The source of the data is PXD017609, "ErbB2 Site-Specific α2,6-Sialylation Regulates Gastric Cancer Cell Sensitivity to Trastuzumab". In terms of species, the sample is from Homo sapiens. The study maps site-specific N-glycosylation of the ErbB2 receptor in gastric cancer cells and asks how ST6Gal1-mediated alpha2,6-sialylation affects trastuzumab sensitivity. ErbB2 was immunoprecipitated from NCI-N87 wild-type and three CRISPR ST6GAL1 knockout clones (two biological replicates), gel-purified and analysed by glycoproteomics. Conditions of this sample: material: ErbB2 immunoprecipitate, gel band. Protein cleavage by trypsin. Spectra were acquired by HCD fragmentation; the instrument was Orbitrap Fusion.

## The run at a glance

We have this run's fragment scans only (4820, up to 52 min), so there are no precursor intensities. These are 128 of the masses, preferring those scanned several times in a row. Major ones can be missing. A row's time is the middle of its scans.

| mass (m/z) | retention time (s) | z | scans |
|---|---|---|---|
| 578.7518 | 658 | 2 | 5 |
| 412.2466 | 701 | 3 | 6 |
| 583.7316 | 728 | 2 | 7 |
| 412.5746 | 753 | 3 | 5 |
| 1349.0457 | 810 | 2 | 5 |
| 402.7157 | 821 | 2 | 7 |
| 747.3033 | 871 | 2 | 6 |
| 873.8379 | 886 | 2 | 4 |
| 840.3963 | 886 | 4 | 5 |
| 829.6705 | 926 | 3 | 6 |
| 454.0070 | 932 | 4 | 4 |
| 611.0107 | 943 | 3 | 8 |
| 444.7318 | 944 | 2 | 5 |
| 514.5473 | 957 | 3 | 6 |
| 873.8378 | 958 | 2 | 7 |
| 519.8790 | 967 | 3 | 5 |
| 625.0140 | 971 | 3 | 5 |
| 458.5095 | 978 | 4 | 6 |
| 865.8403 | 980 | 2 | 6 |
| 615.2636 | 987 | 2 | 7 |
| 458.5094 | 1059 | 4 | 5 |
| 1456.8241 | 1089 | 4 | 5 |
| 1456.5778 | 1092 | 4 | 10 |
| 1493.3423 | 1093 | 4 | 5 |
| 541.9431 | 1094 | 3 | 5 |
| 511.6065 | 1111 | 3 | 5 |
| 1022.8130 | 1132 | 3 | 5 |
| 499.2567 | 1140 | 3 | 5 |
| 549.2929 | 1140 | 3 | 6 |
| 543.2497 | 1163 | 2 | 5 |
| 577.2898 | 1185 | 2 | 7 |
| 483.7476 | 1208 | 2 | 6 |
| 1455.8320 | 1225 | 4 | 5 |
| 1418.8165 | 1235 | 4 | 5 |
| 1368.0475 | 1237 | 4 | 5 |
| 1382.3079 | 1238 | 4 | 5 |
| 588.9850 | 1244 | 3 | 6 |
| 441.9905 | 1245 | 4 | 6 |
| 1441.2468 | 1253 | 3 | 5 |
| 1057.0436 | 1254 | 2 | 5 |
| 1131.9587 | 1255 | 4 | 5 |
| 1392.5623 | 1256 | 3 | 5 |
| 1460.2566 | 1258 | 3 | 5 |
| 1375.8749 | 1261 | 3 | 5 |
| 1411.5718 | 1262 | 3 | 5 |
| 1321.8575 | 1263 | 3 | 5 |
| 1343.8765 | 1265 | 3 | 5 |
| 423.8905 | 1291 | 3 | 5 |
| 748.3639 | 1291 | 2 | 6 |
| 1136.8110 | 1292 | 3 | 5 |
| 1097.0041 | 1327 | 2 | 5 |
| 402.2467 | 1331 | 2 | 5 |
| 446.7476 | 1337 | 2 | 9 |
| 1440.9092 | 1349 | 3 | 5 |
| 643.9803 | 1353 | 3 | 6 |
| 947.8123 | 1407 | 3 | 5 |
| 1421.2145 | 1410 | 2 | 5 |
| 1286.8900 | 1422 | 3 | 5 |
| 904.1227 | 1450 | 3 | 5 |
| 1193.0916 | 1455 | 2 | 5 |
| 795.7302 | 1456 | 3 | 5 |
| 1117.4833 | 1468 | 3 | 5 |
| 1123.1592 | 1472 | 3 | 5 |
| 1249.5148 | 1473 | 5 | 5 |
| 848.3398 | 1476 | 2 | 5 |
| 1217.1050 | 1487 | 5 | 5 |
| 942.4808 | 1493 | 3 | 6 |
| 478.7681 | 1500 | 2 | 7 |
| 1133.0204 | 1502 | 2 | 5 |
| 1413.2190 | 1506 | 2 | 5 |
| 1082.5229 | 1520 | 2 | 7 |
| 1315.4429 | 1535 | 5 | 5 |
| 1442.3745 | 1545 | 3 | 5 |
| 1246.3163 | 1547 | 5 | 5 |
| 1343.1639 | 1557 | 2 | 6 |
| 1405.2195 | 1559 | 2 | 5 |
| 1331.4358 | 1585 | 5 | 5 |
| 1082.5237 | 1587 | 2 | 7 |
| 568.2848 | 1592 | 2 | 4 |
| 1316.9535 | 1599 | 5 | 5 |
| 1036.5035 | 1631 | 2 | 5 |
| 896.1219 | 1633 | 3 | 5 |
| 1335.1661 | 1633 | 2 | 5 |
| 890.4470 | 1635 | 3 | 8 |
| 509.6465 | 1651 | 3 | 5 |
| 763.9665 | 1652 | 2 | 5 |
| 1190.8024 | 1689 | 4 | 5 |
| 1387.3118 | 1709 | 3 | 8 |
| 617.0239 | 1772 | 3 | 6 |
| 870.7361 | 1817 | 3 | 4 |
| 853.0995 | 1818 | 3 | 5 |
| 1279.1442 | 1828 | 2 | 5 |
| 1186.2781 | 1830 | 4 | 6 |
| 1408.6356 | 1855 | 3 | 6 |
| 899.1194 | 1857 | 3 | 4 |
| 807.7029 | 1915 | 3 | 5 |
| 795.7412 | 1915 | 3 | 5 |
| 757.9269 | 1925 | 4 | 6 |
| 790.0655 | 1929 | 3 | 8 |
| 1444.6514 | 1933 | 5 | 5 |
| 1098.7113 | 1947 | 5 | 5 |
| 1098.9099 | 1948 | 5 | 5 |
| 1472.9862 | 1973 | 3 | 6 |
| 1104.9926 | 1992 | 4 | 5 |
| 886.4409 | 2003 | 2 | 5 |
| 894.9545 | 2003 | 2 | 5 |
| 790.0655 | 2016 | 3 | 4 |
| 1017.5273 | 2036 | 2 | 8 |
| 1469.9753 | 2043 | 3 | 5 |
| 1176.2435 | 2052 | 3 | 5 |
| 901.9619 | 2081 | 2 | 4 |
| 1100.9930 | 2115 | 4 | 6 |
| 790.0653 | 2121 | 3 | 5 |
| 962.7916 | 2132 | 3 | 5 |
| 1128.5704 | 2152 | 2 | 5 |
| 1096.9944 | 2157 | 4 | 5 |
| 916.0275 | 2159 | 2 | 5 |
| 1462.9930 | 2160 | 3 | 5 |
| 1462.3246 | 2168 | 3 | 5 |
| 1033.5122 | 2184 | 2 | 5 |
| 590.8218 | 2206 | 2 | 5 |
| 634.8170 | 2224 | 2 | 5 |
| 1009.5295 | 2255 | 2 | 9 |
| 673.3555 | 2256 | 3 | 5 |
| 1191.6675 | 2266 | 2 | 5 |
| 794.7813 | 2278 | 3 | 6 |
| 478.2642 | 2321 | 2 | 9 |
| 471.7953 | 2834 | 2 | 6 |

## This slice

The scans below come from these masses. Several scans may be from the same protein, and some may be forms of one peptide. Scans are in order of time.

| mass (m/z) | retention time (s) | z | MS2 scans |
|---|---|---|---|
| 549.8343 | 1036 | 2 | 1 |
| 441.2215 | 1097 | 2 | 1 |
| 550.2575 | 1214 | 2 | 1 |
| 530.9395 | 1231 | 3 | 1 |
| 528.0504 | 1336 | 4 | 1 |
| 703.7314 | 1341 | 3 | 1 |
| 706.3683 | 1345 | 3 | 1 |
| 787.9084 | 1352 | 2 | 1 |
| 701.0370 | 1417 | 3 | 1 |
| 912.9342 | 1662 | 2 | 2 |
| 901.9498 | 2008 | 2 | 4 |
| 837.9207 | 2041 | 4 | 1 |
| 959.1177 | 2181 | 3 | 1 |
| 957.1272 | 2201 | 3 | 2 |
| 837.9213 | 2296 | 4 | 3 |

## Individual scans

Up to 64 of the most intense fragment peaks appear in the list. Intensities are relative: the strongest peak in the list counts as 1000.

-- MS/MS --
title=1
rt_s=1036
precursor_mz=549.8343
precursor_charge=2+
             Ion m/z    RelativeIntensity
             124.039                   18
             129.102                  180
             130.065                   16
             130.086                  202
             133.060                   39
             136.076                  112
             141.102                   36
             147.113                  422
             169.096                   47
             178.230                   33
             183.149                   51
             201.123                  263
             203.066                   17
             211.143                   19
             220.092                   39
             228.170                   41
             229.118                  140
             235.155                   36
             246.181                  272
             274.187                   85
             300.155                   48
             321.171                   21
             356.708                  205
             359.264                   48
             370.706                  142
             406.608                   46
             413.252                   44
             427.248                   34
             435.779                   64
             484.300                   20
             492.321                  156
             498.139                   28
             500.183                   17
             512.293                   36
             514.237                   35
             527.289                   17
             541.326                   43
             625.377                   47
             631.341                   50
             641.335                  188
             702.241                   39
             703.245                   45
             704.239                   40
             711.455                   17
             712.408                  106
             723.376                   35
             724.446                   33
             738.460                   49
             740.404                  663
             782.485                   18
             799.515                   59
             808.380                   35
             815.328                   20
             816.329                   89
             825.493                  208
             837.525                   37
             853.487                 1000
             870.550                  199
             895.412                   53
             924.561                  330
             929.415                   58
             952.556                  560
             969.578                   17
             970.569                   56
Proposed sequence: DLAARNVLVK
Confidence: secure, 99%
Source protein: Receptor tyrosine-protein kinase erbB-2 (ERBB2, P04626) (or a close relative)
Peak labels: 853.487 [b8], 740.404 [b7], 952.556 [b9], 147.113 [y1], 924.561 [a9], 246.181 [y2], 201.123 [a2], 825.493 [a8], 130.086 [y1-NH3], 870.550 [y8], 641.335 [b6], 129.102 [y1-H2O], 492.321 [y9²⁺], 370.706 [b7²⁺], 229.118 [b2], 712.408 [a7], 435.779 [y8²⁺], 799.515 [y7], 359.264 [y3], 300.155 [b3], 541.326 [prec-NH3²⁺], 228.170 [y2-H2O], 723.376 [b7-NH3], 427.248 [b8²⁺], 321.171 [b6²⁺], 782.485 [y7-NH3], 527.289 [b5], 711.455 [y6-NH3]

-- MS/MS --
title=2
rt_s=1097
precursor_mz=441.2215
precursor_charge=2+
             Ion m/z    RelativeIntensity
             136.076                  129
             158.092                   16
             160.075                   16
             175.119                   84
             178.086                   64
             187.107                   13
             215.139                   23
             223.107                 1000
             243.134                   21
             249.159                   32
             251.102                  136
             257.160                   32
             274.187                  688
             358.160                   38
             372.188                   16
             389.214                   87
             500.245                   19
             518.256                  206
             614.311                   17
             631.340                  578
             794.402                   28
Proposed sequence: SYLEDVR
Confidence: secure, 99%
Source protein: Receptor tyrosine-protein kinase erbB-2 (ERBB2, P04626)
Peak labels: 223.107 [a2], 274.187 [y2], 631.340 [y5], 518.256 [y4], 251.102 [b2], 136.076 [imm. Y], 389.214 [y3], 175.119 [y1], 358.160 [int LED], 257.160 [y2-NH3], 794.402 [y6], 215.139 [int LE-CO], 243.134 [int LE], 500.245 [y4-H2O], 614.311 [y5-NH3], 158.092 [y1-NH3], 372.188 [y3-NH3]

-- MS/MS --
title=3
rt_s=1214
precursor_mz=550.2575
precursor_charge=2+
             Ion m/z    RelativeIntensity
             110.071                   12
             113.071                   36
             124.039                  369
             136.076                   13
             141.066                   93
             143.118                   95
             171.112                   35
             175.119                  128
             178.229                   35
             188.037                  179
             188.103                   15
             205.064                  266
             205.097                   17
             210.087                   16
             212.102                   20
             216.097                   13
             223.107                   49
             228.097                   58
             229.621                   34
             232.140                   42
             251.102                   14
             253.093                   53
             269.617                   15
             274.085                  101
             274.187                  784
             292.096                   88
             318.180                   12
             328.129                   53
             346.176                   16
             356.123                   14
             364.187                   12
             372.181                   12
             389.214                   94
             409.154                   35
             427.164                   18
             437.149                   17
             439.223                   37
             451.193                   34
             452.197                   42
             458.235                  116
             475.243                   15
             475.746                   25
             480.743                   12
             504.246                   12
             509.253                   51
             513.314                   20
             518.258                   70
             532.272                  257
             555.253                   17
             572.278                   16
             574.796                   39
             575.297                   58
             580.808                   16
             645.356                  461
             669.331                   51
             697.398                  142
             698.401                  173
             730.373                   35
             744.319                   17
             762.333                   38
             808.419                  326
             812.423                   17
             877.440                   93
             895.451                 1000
Relative to scan 2, this peptide measures about 218.07 Da heavier. Recurring here: scan 2's y1, y2 and y3.
Proposed sequence: GM(ox)SYLE(me)DVR
Confidence: probable, 90%
Source protein: Receptor tyrosine-protein kinase erbB-2 (ERBB2, P04626)
Peak labels: 895.451 [y7], 274.187 [y2], 645.356 [y5], 808.419 [y6], 205.064 [b2], 532.272 [y4], 175.119 [y1], 274.085 [b3-H2O], 389.214 [y3], 141.066 [b2-CH4SO], 877.440 [y7-H2O], 292.096 [b3], 518.258 [prec-CH4SO²⁺], 228.097 [b3-CH4SO], 223.107 [int SY-CO], 762.333 [b7-CH4SO], 439.223 [y7-H2O²⁺], 437.149 [b4-H2O], 346.176 [int SYL-H2O], 251.102 [int SY], 136.076 [imm. Y], 364.187 [int SYL], 504.246 [b5-CH4SO]

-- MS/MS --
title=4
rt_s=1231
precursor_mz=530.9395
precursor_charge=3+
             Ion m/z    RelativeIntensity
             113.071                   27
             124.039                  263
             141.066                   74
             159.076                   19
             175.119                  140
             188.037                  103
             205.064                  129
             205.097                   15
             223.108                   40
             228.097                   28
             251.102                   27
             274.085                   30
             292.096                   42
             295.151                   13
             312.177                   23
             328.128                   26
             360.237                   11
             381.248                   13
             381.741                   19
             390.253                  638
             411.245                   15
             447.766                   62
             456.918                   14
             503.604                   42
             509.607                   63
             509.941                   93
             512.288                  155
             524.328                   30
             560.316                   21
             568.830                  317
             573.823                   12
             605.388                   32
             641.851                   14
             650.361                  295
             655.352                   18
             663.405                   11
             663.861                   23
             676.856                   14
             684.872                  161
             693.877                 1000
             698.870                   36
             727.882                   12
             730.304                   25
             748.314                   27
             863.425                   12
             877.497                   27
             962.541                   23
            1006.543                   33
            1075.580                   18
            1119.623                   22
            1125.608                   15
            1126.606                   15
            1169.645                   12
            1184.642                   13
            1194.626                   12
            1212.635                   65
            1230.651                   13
Against scan 3, the neutral mass is about 491.30 Da heavier. Recurring here: scan 3's b2, b3 and y1.
Proposed sequence: GM(ox)SYLEDVRLVHR
Confidence: secure, 99%
Source protein: Receptor tyrosine-protein kinase erbB-2 (ERBB2, P04626)
Peak labels: 693.877 [y11²⁺], 390.253 [y6²⁺], 568.830 [y9²⁺], 650.361 [y10²⁺], 684.872 [y11-H2O²⁺], 512.288 [y8²⁺], 175.119 [y1], 205.064 [b2], 509.941 [prec-CH4SO³⁺ isotope], 141.066 [b2-CH4SO], 509.607 [prec-CH4SO³⁺], 447.766 [y7²⁺], 292.096 [b3], 223.108 [int SY-CO], 1006.543 [y8-NH3], 524.328 [y4], 274.085 [b3-H2O], 228.097 [b3-CH4SO], 251.102 [int SY], 748.314 [b7-CH4SO], 877.497 [y7-NH3], 312.177 [y2], 1119.623 [y9-NH3], 560.316 [y9-NH3²⁺], 381.741 [y6-NH3²⁺], 411.245 [y3], 641.851 [y10-NH3²⁺], 295.151 [y2-NH3], 663.405 [y5-NH3]

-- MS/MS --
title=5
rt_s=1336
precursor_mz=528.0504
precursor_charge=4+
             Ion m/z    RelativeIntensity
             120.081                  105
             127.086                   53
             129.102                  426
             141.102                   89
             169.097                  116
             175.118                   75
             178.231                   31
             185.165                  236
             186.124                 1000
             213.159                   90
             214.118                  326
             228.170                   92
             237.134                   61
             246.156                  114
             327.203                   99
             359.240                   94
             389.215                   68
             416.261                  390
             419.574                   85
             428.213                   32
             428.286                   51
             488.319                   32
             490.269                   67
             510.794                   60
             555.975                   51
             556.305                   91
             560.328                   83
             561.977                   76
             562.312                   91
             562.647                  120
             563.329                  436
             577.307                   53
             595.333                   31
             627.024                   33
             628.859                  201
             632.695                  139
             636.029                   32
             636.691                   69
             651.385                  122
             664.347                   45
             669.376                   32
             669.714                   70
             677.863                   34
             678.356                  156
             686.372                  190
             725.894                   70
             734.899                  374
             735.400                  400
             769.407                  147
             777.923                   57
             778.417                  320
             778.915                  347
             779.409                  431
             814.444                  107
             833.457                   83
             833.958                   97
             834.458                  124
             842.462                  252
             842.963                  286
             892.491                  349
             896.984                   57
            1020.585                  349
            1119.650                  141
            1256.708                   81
Proposed sequence: NVLVKSPN(deam)HVKITDFGLAR
Confidence: secure, 99%
Source protein: Receptor tyrosine-protein kinase erbB-2 (ERBB2, P04626) (or a close relative)
Peak labels: 186.124 [a2], 563.329 [y5], 779.409 [y7], 735.400 [y13²⁺ isotope], 416.261 [y4], 734.899 [y13²⁺], 892.491 [y8], 1020.585 [y9], 778.915 [y14²⁺ isotope], 214.118 [b2], 778.417 [y14²⁺], 842.963 [y15²⁺ isotope], 842.462 [y15²⁺], 185.165 [int VL-CO], 628.859 [y11²⁺], 686.372 [y12²⁺], 678.356 [y6], 769.407 [y14-H2O²⁺], 1119.650 [y10], 632.695 [y17³⁺], 834.458 [y15-H2O²⁺ 2nd isotope], 562.647 [y15³⁺ 2nd isotope], 246.156 [y2], 120.081 [imm. F], 327.203 [b3], 833.958 [y15-H2O²⁺ isotope], 359.240 [y3], 228.170 [int VK], 562.312 [y15³⁺ isotope], 213.159 [int VL], 419.574 [y11³⁺], 560.328 [y10²⁺], 833.457 [y15-H2O²⁺], 1256.708 [y11], 561.977 [y15³⁺], 175.118 [y1], 725.894 [y13-H2O²⁺], 389.215 [int FGLA], 490.269 [y13³⁺], 237.134 [int HV], 510.794 [y9²⁺], 577.307 [int PN(deam)HVK], 428.286 [int LVKS], 677.863 [y12-NH3²⁺], 428.213 [int KSPN(deam)]

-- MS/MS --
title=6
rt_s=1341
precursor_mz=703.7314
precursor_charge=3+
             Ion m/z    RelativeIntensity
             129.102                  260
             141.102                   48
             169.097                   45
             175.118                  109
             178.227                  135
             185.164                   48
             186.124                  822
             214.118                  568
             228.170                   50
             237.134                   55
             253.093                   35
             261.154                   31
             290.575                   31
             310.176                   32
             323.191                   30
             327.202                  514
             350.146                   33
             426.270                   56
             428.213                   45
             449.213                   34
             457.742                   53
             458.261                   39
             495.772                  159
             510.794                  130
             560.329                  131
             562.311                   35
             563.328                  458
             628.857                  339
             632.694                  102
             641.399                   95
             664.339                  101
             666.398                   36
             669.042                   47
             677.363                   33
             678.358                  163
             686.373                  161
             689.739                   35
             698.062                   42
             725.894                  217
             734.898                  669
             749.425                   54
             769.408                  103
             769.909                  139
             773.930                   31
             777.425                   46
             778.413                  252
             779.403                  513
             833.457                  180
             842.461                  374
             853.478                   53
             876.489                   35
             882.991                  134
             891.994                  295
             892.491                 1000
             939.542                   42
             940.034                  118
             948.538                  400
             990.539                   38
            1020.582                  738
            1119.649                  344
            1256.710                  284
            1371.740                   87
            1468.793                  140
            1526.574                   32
Same neutral mass as scan 5, at another charge and at about the same time. Recurring here: scan 5's y10²⁺, y11, y11²⁺, y12²⁺, y13²⁺, y14²⁺, y15²⁺ and y17³⁺.
Proposed sequence: NVLVKSPN(deam)HVKITDFGLAR
Confidence: secure, 99%
Source protein: Receptor tyrosine-protein kinase erbB-2 (ERBB2, P04626) (or a close relative)
Peak labels: 892.491 [y8], 186.124 [a2], 1020.582 [y9], 734.898 [y13²⁺], 214.118 [b2], 327.202 [b3], 779.403 [y7], 563.328 [y5], 948.538 [y17²⁺], 842.461 [y15²⁺], 1119.649 [y10], 628.857 [y11²⁺], 891.994 [y16²⁺], 1256.710 [y11], 778.413 [y14²⁺], 725.894 [y13-H2O²⁺], 833.457 [y15-H2O²⁺], 678.358 [y6], 686.373 [y12²⁺], 495.772 [b9²⁺], 1468.793 [y13], 769.909 [y14-H2O²⁺ isotope], 882.991 [y16-H2O²⁺], 560.329 [y10²⁺], 510.794 [y9²⁺], 940.034 [y17-NH3²⁺], 175.118 [y1], 769.408 [y14-H2O²⁺], 632.694 [y17³⁺], 641.399 [b6], 1371.740 [y12], 426.270 [b4], 237.134 [int HV], 853.478 [b8], 228.170 [int VK], 428.213 [int KSPN(deam)], 698.062 [prec-NH3³⁺], 458.261 [int KITD], 990.539 [b9], 253.093 [int N(deam)H], 449.213 [int PN(deam)HV], 350.146 [int PN(deam)H], 677.363 [y12-H2O²⁺], 310.176 [b3-NH3], 773.930 [b14²⁺]

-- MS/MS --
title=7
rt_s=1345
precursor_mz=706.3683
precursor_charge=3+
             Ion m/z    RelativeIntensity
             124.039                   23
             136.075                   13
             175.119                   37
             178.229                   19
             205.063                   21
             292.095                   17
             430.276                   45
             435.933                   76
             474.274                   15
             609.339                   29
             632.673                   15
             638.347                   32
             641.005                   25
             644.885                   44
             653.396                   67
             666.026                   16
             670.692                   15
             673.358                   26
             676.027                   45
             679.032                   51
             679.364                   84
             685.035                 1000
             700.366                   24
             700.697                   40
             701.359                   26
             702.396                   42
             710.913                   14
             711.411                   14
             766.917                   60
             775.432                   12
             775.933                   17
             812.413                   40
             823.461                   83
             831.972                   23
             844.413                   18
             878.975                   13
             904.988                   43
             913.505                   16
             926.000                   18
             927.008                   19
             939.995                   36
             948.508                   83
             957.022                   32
Compared with scan 4, the neutral mass is about 526.29 Da heavier. The peaks in common include that scan's b2, b3 and y1. Moved by the same mass, divided by the ion's charge: that scan's y6²⁺ to 653.396 (y11²⁺ here), y7²⁺ to 710.913 (y12²⁺ here), y8²⁺ to 775.432 (y13²⁺ here), y9²⁺ to 831.972 (y14²⁺ here), y10²⁺ to 913.505 (y15²⁺ here).
Proposed sequence: GM(ox)SYLEDVRLVHRDLAAR
Confidence: probable, 90%
Source protein: Receptor tyrosine-protein kinase erbB-2 (ERBB2, P04626)
Peak labels: 685.035 [prec-CH4SO³⁺], 948.508 [y16-NH3²⁺], 823.461 [y14-NH3²⁺], 653.396 [y11²⁺], 766.917 [y13-NH3²⁺], 430.276 [y4], 644.885 [y11-NH3²⁺], 904.988 [y15-NH3²⁺], 702.396 [y12-NH3²⁺], 700.697 [prec-NH3³⁺], 175.119 [y1], 638.347 [y16³⁺], 957.022 [y16²⁺], 609.339 [y15³⁺], 700.366 [prec-H2O³⁺], 831.972 [y14²⁺], 205.063 [b2], 844.413 [b14²⁺], 292.095 [b3], 775.933 [y13²⁺ isotope], 913.505 [y15²⁺], 711.411 [y12²⁺ isotope], 710.913 [y12²⁺], 136.075 [imm. Y], 775.432 [y13²⁺]

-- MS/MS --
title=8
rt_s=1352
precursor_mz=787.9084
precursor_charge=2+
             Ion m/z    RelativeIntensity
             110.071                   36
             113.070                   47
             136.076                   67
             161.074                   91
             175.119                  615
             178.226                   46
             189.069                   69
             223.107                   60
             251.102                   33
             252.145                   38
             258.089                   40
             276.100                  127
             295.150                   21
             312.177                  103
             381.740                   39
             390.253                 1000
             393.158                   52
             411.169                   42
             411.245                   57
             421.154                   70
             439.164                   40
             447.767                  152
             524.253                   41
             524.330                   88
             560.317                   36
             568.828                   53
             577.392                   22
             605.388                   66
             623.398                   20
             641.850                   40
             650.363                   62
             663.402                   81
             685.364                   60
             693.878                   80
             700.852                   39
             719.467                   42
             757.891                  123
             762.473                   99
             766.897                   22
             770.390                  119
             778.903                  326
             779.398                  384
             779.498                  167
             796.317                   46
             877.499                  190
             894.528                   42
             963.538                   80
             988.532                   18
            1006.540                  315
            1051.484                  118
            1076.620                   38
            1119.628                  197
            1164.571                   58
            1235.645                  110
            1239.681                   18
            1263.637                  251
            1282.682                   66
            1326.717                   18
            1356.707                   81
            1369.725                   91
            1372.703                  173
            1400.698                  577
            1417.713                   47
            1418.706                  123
Compared with scan 4, the neutral mass is about 15.99 Da lighter. The peaks in common include scan 4's y2, y3, y4, y6²⁺, y7²⁺, y9²⁺, y10²⁺ and y11²⁺. Shifted by that mass: scan 4's b2 to 189.069, b3 to 276.100.
Proposed sequence: GMSYLEDVRLVHR
Confidence: secure, 99%
Source protein: Receptor tyrosine-protein kinase erbB-2 (ERBB2, P04626)
Peak labels: 390.253 [y6²⁺], 175.119 [y1], 1400.698 [b12], 779.398 [prec-NH3²⁺], 778.903 [prec-H2O²⁺], 1006.540 [y8-NH3], 1263.637 [b11], 1119.628 [y9-NH3], 877.499 [y7-NH3], 1372.703 [a12], 779.498 [y6], 447.767 [y7²⁺], 276.100 [b3], 1051.484 [b9], 1235.645 [a11], 312.177 [y2], 762.473 [y6-NH3], 161.074 [a2], 1369.725 [y11-NH3], 524.330 [y4], 663.402 [y5-NH3], 693.878 [y11²⁺], 421.154 [b4-H2O], 189.069 [b2], 136.076 [imm. Y], 1282.682 [y10-NH3], 650.363 [y10²⁺], 685.364 [y11-NH3²⁺], 223.107 [int SY-CO], 1164.571 [b10], 411.245 [y3], 568.828 [y9²⁺], 796.317 [b7], 894.528 [y7], 411.169 [a4], 439.164 [b4], 641.850 [y10-NH3²⁺], 258.089 [b3-H2O], 700.852 [b12²⁺], 381.740 [y6-NH3²⁺], 110.071 [imm. H], 560.317 [y9-NH3²⁺], 251.102 [int SY], 295.150 [y2-NH3]

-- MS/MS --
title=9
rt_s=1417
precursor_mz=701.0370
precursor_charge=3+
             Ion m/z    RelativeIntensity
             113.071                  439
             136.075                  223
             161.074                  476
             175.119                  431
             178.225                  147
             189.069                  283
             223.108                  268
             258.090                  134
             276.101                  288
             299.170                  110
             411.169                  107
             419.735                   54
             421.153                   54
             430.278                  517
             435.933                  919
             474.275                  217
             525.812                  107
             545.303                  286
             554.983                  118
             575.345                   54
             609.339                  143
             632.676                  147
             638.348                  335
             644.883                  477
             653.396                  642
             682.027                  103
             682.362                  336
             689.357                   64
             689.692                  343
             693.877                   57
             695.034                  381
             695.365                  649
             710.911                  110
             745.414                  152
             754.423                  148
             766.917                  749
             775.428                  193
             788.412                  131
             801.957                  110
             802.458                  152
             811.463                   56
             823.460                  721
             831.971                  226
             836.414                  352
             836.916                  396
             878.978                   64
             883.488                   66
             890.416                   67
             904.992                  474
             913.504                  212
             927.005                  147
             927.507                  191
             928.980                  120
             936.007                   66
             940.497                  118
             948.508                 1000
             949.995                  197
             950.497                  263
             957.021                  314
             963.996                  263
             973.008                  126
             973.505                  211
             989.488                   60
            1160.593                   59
Compared with scan 7, this peptide measures about 15.99 Da lighter. Recurring here: that scan's y11²⁺, y12²⁺, y13²⁺, y14²⁺, y15²⁺, y15³⁺, y16²⁺ and y16³⁺. Moved by the same mass, divided by the ion's charge: scan 7's b2 to 189.069, b3 to 276.101, b14²⁺ to 836.414.
Proposed sequence: GMSYLEDVRLVHRDLAAR
Confidence: secure, 99%
Source protein: Receptor tyrosine-protein kinase erbB-2 (ERBB2, P04626)
Peak labels: 948.508 [y16-NH3²⁺], 766.917 [y13-NH3²⁺], 823.460 [y14-NH3²⁺], 695.365 [prec-NH3³⁺], 653.396 [y11²⁺], 430.278 [y4], 644.883 [y11-NH3²⁺], 161.074 [a2], 904.992 [y15-NH3²⁺], 175.119 [y1], 836.916 [b14²⁺ isotope], 695.034 [prec-H2O³⁺], 836.414 [b14²⁺], 638.348 [y16³⁺], 957.021 [y16²⁺], 276.101 [b3], 545.303 [y5], 189.069 [b2], 963.996 [b17²⁺], 831.971 [y14²⁺], 136.075 [imm. Y], 913.504 [y15²⁺], 775.428 [y13²⁺], 609.339 [y15³⁺], 258.090 [b3-H2O], 710.911 [y12²⁺], 525.812 [y9²⁺], 682.027 [y17³⁺], 419.735 [y7²⁺], 421.153 [b4-H2O]

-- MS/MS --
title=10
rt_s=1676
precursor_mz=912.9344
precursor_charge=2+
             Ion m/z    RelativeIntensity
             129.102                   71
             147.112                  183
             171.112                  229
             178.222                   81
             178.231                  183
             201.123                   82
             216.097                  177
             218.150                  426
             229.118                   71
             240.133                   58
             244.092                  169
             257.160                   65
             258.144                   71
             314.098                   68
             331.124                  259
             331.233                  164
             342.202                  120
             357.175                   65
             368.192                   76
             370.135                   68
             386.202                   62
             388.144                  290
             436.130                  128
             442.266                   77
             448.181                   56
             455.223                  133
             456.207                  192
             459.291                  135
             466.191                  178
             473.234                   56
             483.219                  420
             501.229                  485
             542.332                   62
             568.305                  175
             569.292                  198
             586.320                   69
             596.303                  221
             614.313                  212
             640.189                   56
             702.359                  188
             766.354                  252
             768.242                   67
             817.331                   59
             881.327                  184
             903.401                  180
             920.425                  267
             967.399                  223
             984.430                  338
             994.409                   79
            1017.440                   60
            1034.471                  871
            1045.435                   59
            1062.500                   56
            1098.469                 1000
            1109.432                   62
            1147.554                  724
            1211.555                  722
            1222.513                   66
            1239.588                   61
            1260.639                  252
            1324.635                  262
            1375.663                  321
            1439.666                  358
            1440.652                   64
Proposed sequence: LGSQDLLNW(diox)C(cam)M(ox)QIAK
Confidence: probable, 90%
Source protein: Receptor tyrosine-protein kinase erbB-2 (ERBB2, P04626)
Peak labels: 1098.469 [y8], 1034.471 [y8-CH4SO], 1147.554 [y9-CH4SO], 1211.555 [y9], 501.229 [b5], 218.150 [y2], 483.219 [b5-H2O], 1439.666 [y11], 984.430 [y7], 1375.663 [y11-CH4SO], 388.144 [int GSQD], 920.425 [y7-CH4SO], 1324.635 [y10], 331.124 [int SQD], 1260.639 [y10-CH4SO], 766.354 [y6], 171.112 [b2], 967.399 [y7-NH3], 596.303 [b6-H2O], 614.313 [b6], 702.359 [y6-CH4SO], 147.112 [y1], 216.097 [int SQ], 244.092 [int QD], 331.233 [y3], 459.291 [y4], 436.130 [int C(cam)M(ox)Q], 342.202 [int DLL], 201.123 [y2-NH3], 442.266 [y4-NH3], 368.192 [b4-H2O], 229.118 [int DL], 129.102 [y1-H2O], 258.144 [b3], 586.320 [a6], 357.175 [int QDL], 542.332 [y5-CH4SO], 386.202 [b4], 240.133 [b3-H2O], 473.234 [a5]

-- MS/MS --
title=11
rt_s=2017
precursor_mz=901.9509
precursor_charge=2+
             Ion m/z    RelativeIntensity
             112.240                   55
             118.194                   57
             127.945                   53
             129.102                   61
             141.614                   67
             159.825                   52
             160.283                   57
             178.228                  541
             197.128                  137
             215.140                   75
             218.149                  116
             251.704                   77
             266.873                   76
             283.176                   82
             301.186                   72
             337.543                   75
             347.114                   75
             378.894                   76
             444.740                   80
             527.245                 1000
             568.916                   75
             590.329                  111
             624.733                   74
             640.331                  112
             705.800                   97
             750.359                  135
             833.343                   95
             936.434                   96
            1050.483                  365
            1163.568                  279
Proposed sequence: (+26)-LGSQDLLNWC(cam)MQIAK
Confidence: probable, 90%
Source protein: Receptor tyrosine-protein kinase erbB-2 (ERBB2, P04626)
Peak labels: 527.245 [b5], 1050.483 [y8], 1163.568 [y9], 197.128 [b2], 750.359 [y6], 218.149 [y2], 640.331 [b6], 590.329 [y5], 936.434 [y7], 347.114 [int WC(cam)], 129.102 [y1-H2O]

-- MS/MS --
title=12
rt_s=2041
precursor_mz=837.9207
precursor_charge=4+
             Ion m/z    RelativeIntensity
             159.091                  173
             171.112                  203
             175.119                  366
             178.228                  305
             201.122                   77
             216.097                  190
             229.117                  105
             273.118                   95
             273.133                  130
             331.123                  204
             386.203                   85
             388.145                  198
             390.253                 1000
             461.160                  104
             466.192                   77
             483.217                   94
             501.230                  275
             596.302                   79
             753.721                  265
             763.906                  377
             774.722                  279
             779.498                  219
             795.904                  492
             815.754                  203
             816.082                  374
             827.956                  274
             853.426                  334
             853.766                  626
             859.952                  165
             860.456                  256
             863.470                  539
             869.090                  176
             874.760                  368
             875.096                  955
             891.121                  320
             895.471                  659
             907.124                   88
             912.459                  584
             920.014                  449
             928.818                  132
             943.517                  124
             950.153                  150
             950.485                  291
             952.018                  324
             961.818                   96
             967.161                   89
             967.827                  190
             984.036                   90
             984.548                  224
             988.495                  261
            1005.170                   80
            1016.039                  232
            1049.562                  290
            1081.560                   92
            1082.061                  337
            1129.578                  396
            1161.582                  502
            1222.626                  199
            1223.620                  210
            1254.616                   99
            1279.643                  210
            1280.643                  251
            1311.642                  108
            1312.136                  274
Relative to scan 10, this peptide measures about 1523.80 Da heavier. The peaks in common include scan 10's b2, b4 and b5.
Proposed sequence: LGSQDLLNWC(cam)MQIAKGM(ox)SYLEDVRLVHR
Confidence: secure, 99%
Source protein: Receptor tyrosine-protein kinase erbB-2 (ERBB2, P04626)
Peak labels: 390.253 [y6²⁺], 875.096 [y21³⁺ isotope], 895.471 [y15²⁺], 912.459 [y22³⁺], 863.470 [y15-CH4SO²⁺], 1161.582 [y19²⁺], 795.904 [y13²⁺], 920.014 [y16-CH4SO²⁺], 1129.578 [y19-CH4SO²⁺], 763.906 [y13-CH4SO²⁺], 874.760 [y21³⁺], 175.119 [y1], 952.018 [y16²⁺], 950.485 [y23³⁺ isotope], 1049.562 [y18-CH4SO²⁺], 774.722 [y19³⁺], 501.230 [b5], 827.956 [y14-CH4SO²⁺], 1312.136 [y21²⁺ isotope], 988.495 [y24³⁺], 860.456 [y14²⁺ isotope], 1016.039 [y17²⁺], 779.498 [y6], 1279.643 [y21-CH4SO²⁺], 331.123 [int SQD], 171.112 [b2], 1222.626 [y20-CH4SO²⁺], 388.145 [int GSQD], 216.097 [int SQ], 159.091 [imm. W], 859.952 [y14²⁺], 950.153 [y23³⁺], 1311.642 [y21²⁺], 229.117 [int DL], 461.160 [int NWC(cam)], 1254.616 [y20²⁺], 273.118 [int GSQ], 483.217 [b5-H2O], 1081.560 [y18²⁺], 386.203 [b4], 596.302 [b6-H2O], 201.122 [int DL-CO]

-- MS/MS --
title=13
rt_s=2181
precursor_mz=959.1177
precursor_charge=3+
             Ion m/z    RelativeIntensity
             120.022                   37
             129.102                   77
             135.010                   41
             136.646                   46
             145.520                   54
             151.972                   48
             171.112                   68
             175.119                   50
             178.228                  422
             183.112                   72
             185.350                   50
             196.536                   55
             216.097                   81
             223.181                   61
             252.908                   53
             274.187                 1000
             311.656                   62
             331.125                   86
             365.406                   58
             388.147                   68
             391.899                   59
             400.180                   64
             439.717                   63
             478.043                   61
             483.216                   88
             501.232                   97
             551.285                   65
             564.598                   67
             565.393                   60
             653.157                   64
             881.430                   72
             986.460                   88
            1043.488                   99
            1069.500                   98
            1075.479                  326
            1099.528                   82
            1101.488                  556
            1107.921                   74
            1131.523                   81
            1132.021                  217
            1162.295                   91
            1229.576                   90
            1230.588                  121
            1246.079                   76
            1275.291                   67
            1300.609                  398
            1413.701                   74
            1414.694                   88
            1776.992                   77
Proposed sequence: LGSQDLLNWC(cam)M(ox)QIAKGM(diox)SYLEDVR
Confidence: outside chance, 30%
Not ruled out: LGSQDLLNW(ox)C(cam)MQIAKGM(diox)SYLEDVR [outside chance, 10%]
Source protein: Receptor tyrosine-protein kinase erbB-2 (ERBB2, P04626), if the peptide is right
Peak labels (top candidate): 274.187 [y2], 1101.488 [y9], 1300.609 [y11], 1230.588 [y10 isotope], 501.232 [b5], 1229.576 [y10], 1414.694 [y12 isotope], 483.216 [b5-H2O], 331.125 [int SQD], 216.097 [int SQ], 1131.523 [y18²⁺], 1413.701 [y12], 881.430 [y7], 388.147 [int GSQD], 171.112 [b2], 175.119 [y1]

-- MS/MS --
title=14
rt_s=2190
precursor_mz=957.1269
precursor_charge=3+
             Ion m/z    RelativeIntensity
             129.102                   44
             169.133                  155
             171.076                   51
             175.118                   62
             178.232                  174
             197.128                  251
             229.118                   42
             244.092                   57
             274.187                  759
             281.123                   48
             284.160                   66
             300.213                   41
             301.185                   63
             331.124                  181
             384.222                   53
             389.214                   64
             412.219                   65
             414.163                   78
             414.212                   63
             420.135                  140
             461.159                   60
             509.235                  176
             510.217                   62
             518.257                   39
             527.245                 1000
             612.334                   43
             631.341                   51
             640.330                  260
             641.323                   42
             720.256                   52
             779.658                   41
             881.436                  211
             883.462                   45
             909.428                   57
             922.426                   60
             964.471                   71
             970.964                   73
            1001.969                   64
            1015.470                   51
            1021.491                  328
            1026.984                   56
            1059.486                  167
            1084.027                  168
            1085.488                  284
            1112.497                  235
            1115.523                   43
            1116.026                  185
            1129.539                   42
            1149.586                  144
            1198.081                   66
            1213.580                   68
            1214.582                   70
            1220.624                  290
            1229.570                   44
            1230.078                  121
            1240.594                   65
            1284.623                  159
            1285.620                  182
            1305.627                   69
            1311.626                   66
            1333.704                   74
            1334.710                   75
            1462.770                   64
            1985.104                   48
Relative to scan 11, this peptide measures about 1066.47 Da heavier. Recurring here: that scan's b2, b5 and b6. Moved by the same mass: scan 11's y2 to 1284.623 (y11 here).
Proposed sequence: (+26)-LGSQDLLNWC(cam)MQIAKGM(ox)SYLEDVR
Confidence: probable, 85%
Source protein: Receptor tyrosine-protein kinase erbB-2 (ERBB2, P04626)
Peak labels: 527.245 [b5], 274.187 [y2], 1021.491 [y9-CH4SO], 1220.624 [y11-CH4SO], 1085.488 [y9], 640.330 [b6], 197.128 [b2], 881.436 [y7], 1285.620 [y11 isotope], 331.124 [int SQD], 509.235 [b5-H2O], 1284.623 [y11], 169.133 [a2], 1149.586 [y10-CH4SO], 420.135 [int C(cam)MQ], 1230.078 [y20²⁺ isotope], 1334.710 [y12-CH4SO isotope], 1333.704 [y12-CH4SO], 964.471 [y8-CH4SO], 284.160 [b3], 412.219 [b4], 1001.969 [y16²⁺], 389.214 [y3], 414.212 [int LNW], 175.118 [y1], 510.217 [b5-NH3], 461.159 [int NWC(cam)], 244.092 [int QD], 384.222 [a4], 631.341 [y5], 1229.570 [y20²⁺], 1115.523 [y18²⁺], 612.334 [a6], 229.118 [int DL], 518.257 [y4]

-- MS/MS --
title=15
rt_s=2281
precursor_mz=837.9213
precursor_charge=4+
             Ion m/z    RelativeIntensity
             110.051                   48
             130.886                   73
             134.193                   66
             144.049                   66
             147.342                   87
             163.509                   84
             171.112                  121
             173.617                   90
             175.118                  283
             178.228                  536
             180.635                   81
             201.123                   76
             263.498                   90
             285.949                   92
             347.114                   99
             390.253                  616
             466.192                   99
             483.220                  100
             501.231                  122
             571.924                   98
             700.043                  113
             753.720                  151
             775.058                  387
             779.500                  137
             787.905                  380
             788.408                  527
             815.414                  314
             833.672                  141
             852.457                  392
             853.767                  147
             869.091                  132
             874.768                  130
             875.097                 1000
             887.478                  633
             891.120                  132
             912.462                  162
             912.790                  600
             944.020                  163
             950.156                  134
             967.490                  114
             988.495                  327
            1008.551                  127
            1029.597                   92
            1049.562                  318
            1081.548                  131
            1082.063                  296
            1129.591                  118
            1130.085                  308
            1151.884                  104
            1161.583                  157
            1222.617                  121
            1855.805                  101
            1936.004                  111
The same precursor as scan 12, but 4 min later. A modification may sit on another residue here, which would move the fragments between the two sites. Recurring here: that scan's y6, y6²⁺, y18²⁺, y19²⁺, y21³⁺, y22³⁺, y23³⁺ and y24³⁺.
Proposed sequence: LGSQDLLNWC(cam)M(ox)QIAKGMSYLEDVRLVHR
Confidence: probable, 90%
Source protein: Receptor tyrosine-protein kinase erbB-2 (ERBB2, P04626)
Peak labels: 887.478 [y15²⁺], 390.253 [y6²⁺], 788.408 [y13²⁺ isotope], 787.905 [y13²⁺], 988.495 [y24³⁺], 1049.562 [y18-CH4SO²⁺], 175.118 [y1], 944.020 [y16²⁺], 912.462 [y22³⁺], 1161.583 [y19²⁺], 833.672 [prec-NH3⁴⁺], 779.500 [y6], 950.156 [y23³⁺], 1081.548 [y18²⁺], 874.768 [y21³⁺], 501.231 [b5], 171.112 [b2], 483.220 [b5-H2O]

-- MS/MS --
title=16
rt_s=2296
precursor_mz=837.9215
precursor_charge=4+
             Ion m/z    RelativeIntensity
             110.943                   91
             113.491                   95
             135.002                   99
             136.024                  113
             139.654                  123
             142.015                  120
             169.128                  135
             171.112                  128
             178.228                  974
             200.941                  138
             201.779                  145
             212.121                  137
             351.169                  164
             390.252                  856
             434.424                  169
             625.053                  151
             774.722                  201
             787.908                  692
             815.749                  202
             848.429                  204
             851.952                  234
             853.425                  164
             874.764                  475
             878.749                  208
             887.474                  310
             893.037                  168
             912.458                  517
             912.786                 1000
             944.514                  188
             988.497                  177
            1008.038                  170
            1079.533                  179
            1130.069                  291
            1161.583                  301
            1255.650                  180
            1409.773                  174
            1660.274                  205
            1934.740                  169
The same precursor as scan 15 and at about the same time. Shared peaks include that scan's b2, y6²⁺, y13²⁺, y15²⁺, y19²⁺, y21³⁺, y22³⁺ and y24³⁺.
Proposed sequence: LGSQDLLNWC(cam)M(ox)QIAKGMSYLEDVRLVHR
Confidence: probable, 90%
Source protein: Receptor tyrosine-protein kinase erbB-2 (ERBB2, P04626)
Peak labels: 912.786 [y22³⁺ isotope], 390.252 [y6²⁺], 787.908 [y13²⁺], 912.458 [y22³⁺], 874.764 [y21³⁺], 887.474 [y15²⁺], 1161.583 [y19²⁺], 851.952 [y14²⁺], 774.722 [y19³⁺], 988.497 [y24³⁺], 1008.038 [y17²⁺], 171.112 [b2]

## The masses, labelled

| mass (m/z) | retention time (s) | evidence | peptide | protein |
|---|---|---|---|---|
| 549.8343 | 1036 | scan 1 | DLAARNVLVK | ERBB2 (or a close relative) |
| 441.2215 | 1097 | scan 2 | SYLEDVR | ERBB2 |
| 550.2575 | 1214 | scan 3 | GM(ox)SYLE(me)DVR | ERBB2 |
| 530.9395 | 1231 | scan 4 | GM(ox)SYLEDVRLVHR | ERBB2 |
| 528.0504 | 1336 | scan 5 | NVLVKSPN(deam)HVKITDFGLAR | ERBB2 (or a close relative) |
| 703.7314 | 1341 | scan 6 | NVLVKSPN(deam)HVKITDFGLAR | ERBB2 (or a close relative) |
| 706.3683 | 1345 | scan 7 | GM(ox)SYLEDVRLVHRDLAAR | ERBB2 |
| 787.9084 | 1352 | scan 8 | GMSYLEDVRLVHR | ERBB2 |
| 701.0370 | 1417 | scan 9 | GMSYLEDVRLVHRDLAAR | ERBB2 |
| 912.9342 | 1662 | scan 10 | LGSQDLLNW(diox)C(cam)M(ox)QIAK | ERBB2 |
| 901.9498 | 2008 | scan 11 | (+26)-LGSQDLLNWC(cam)MQIAK | ERBB2 |
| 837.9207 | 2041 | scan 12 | LGSQDLLNWC(cam)MQIAKGM(ox)SYLEDVRLVHR | ERBB2 |
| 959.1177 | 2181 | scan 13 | LGSQDLLNWC(cam)M(ox)QIAKGM(diox)SYLEDVR (only a guess) | ERBB2, if the peptide is right |
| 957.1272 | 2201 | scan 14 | (+26)-LGSQDLLNWC(cam)MQIAKGM(ox)SYLEDVR | ERBB2 |
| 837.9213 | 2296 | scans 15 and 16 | LGSQDLLNWC(cam)M(ox)QIAKGMSYLEDVRLVHR | ERBB2 |

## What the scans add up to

- Scans 1, 2, 3, 4, 5, 6, 7, 8, 9, 10, 11, 12, 14, 15 and 16: 9 peptides of Receptor tyrosine-protein kinase erbB-2 (ERBB2, P04626). These scans cover residues 817-868 of its 1255 residues. 2 of the peptides could also come from a close relative. Scan 13 may belong here too.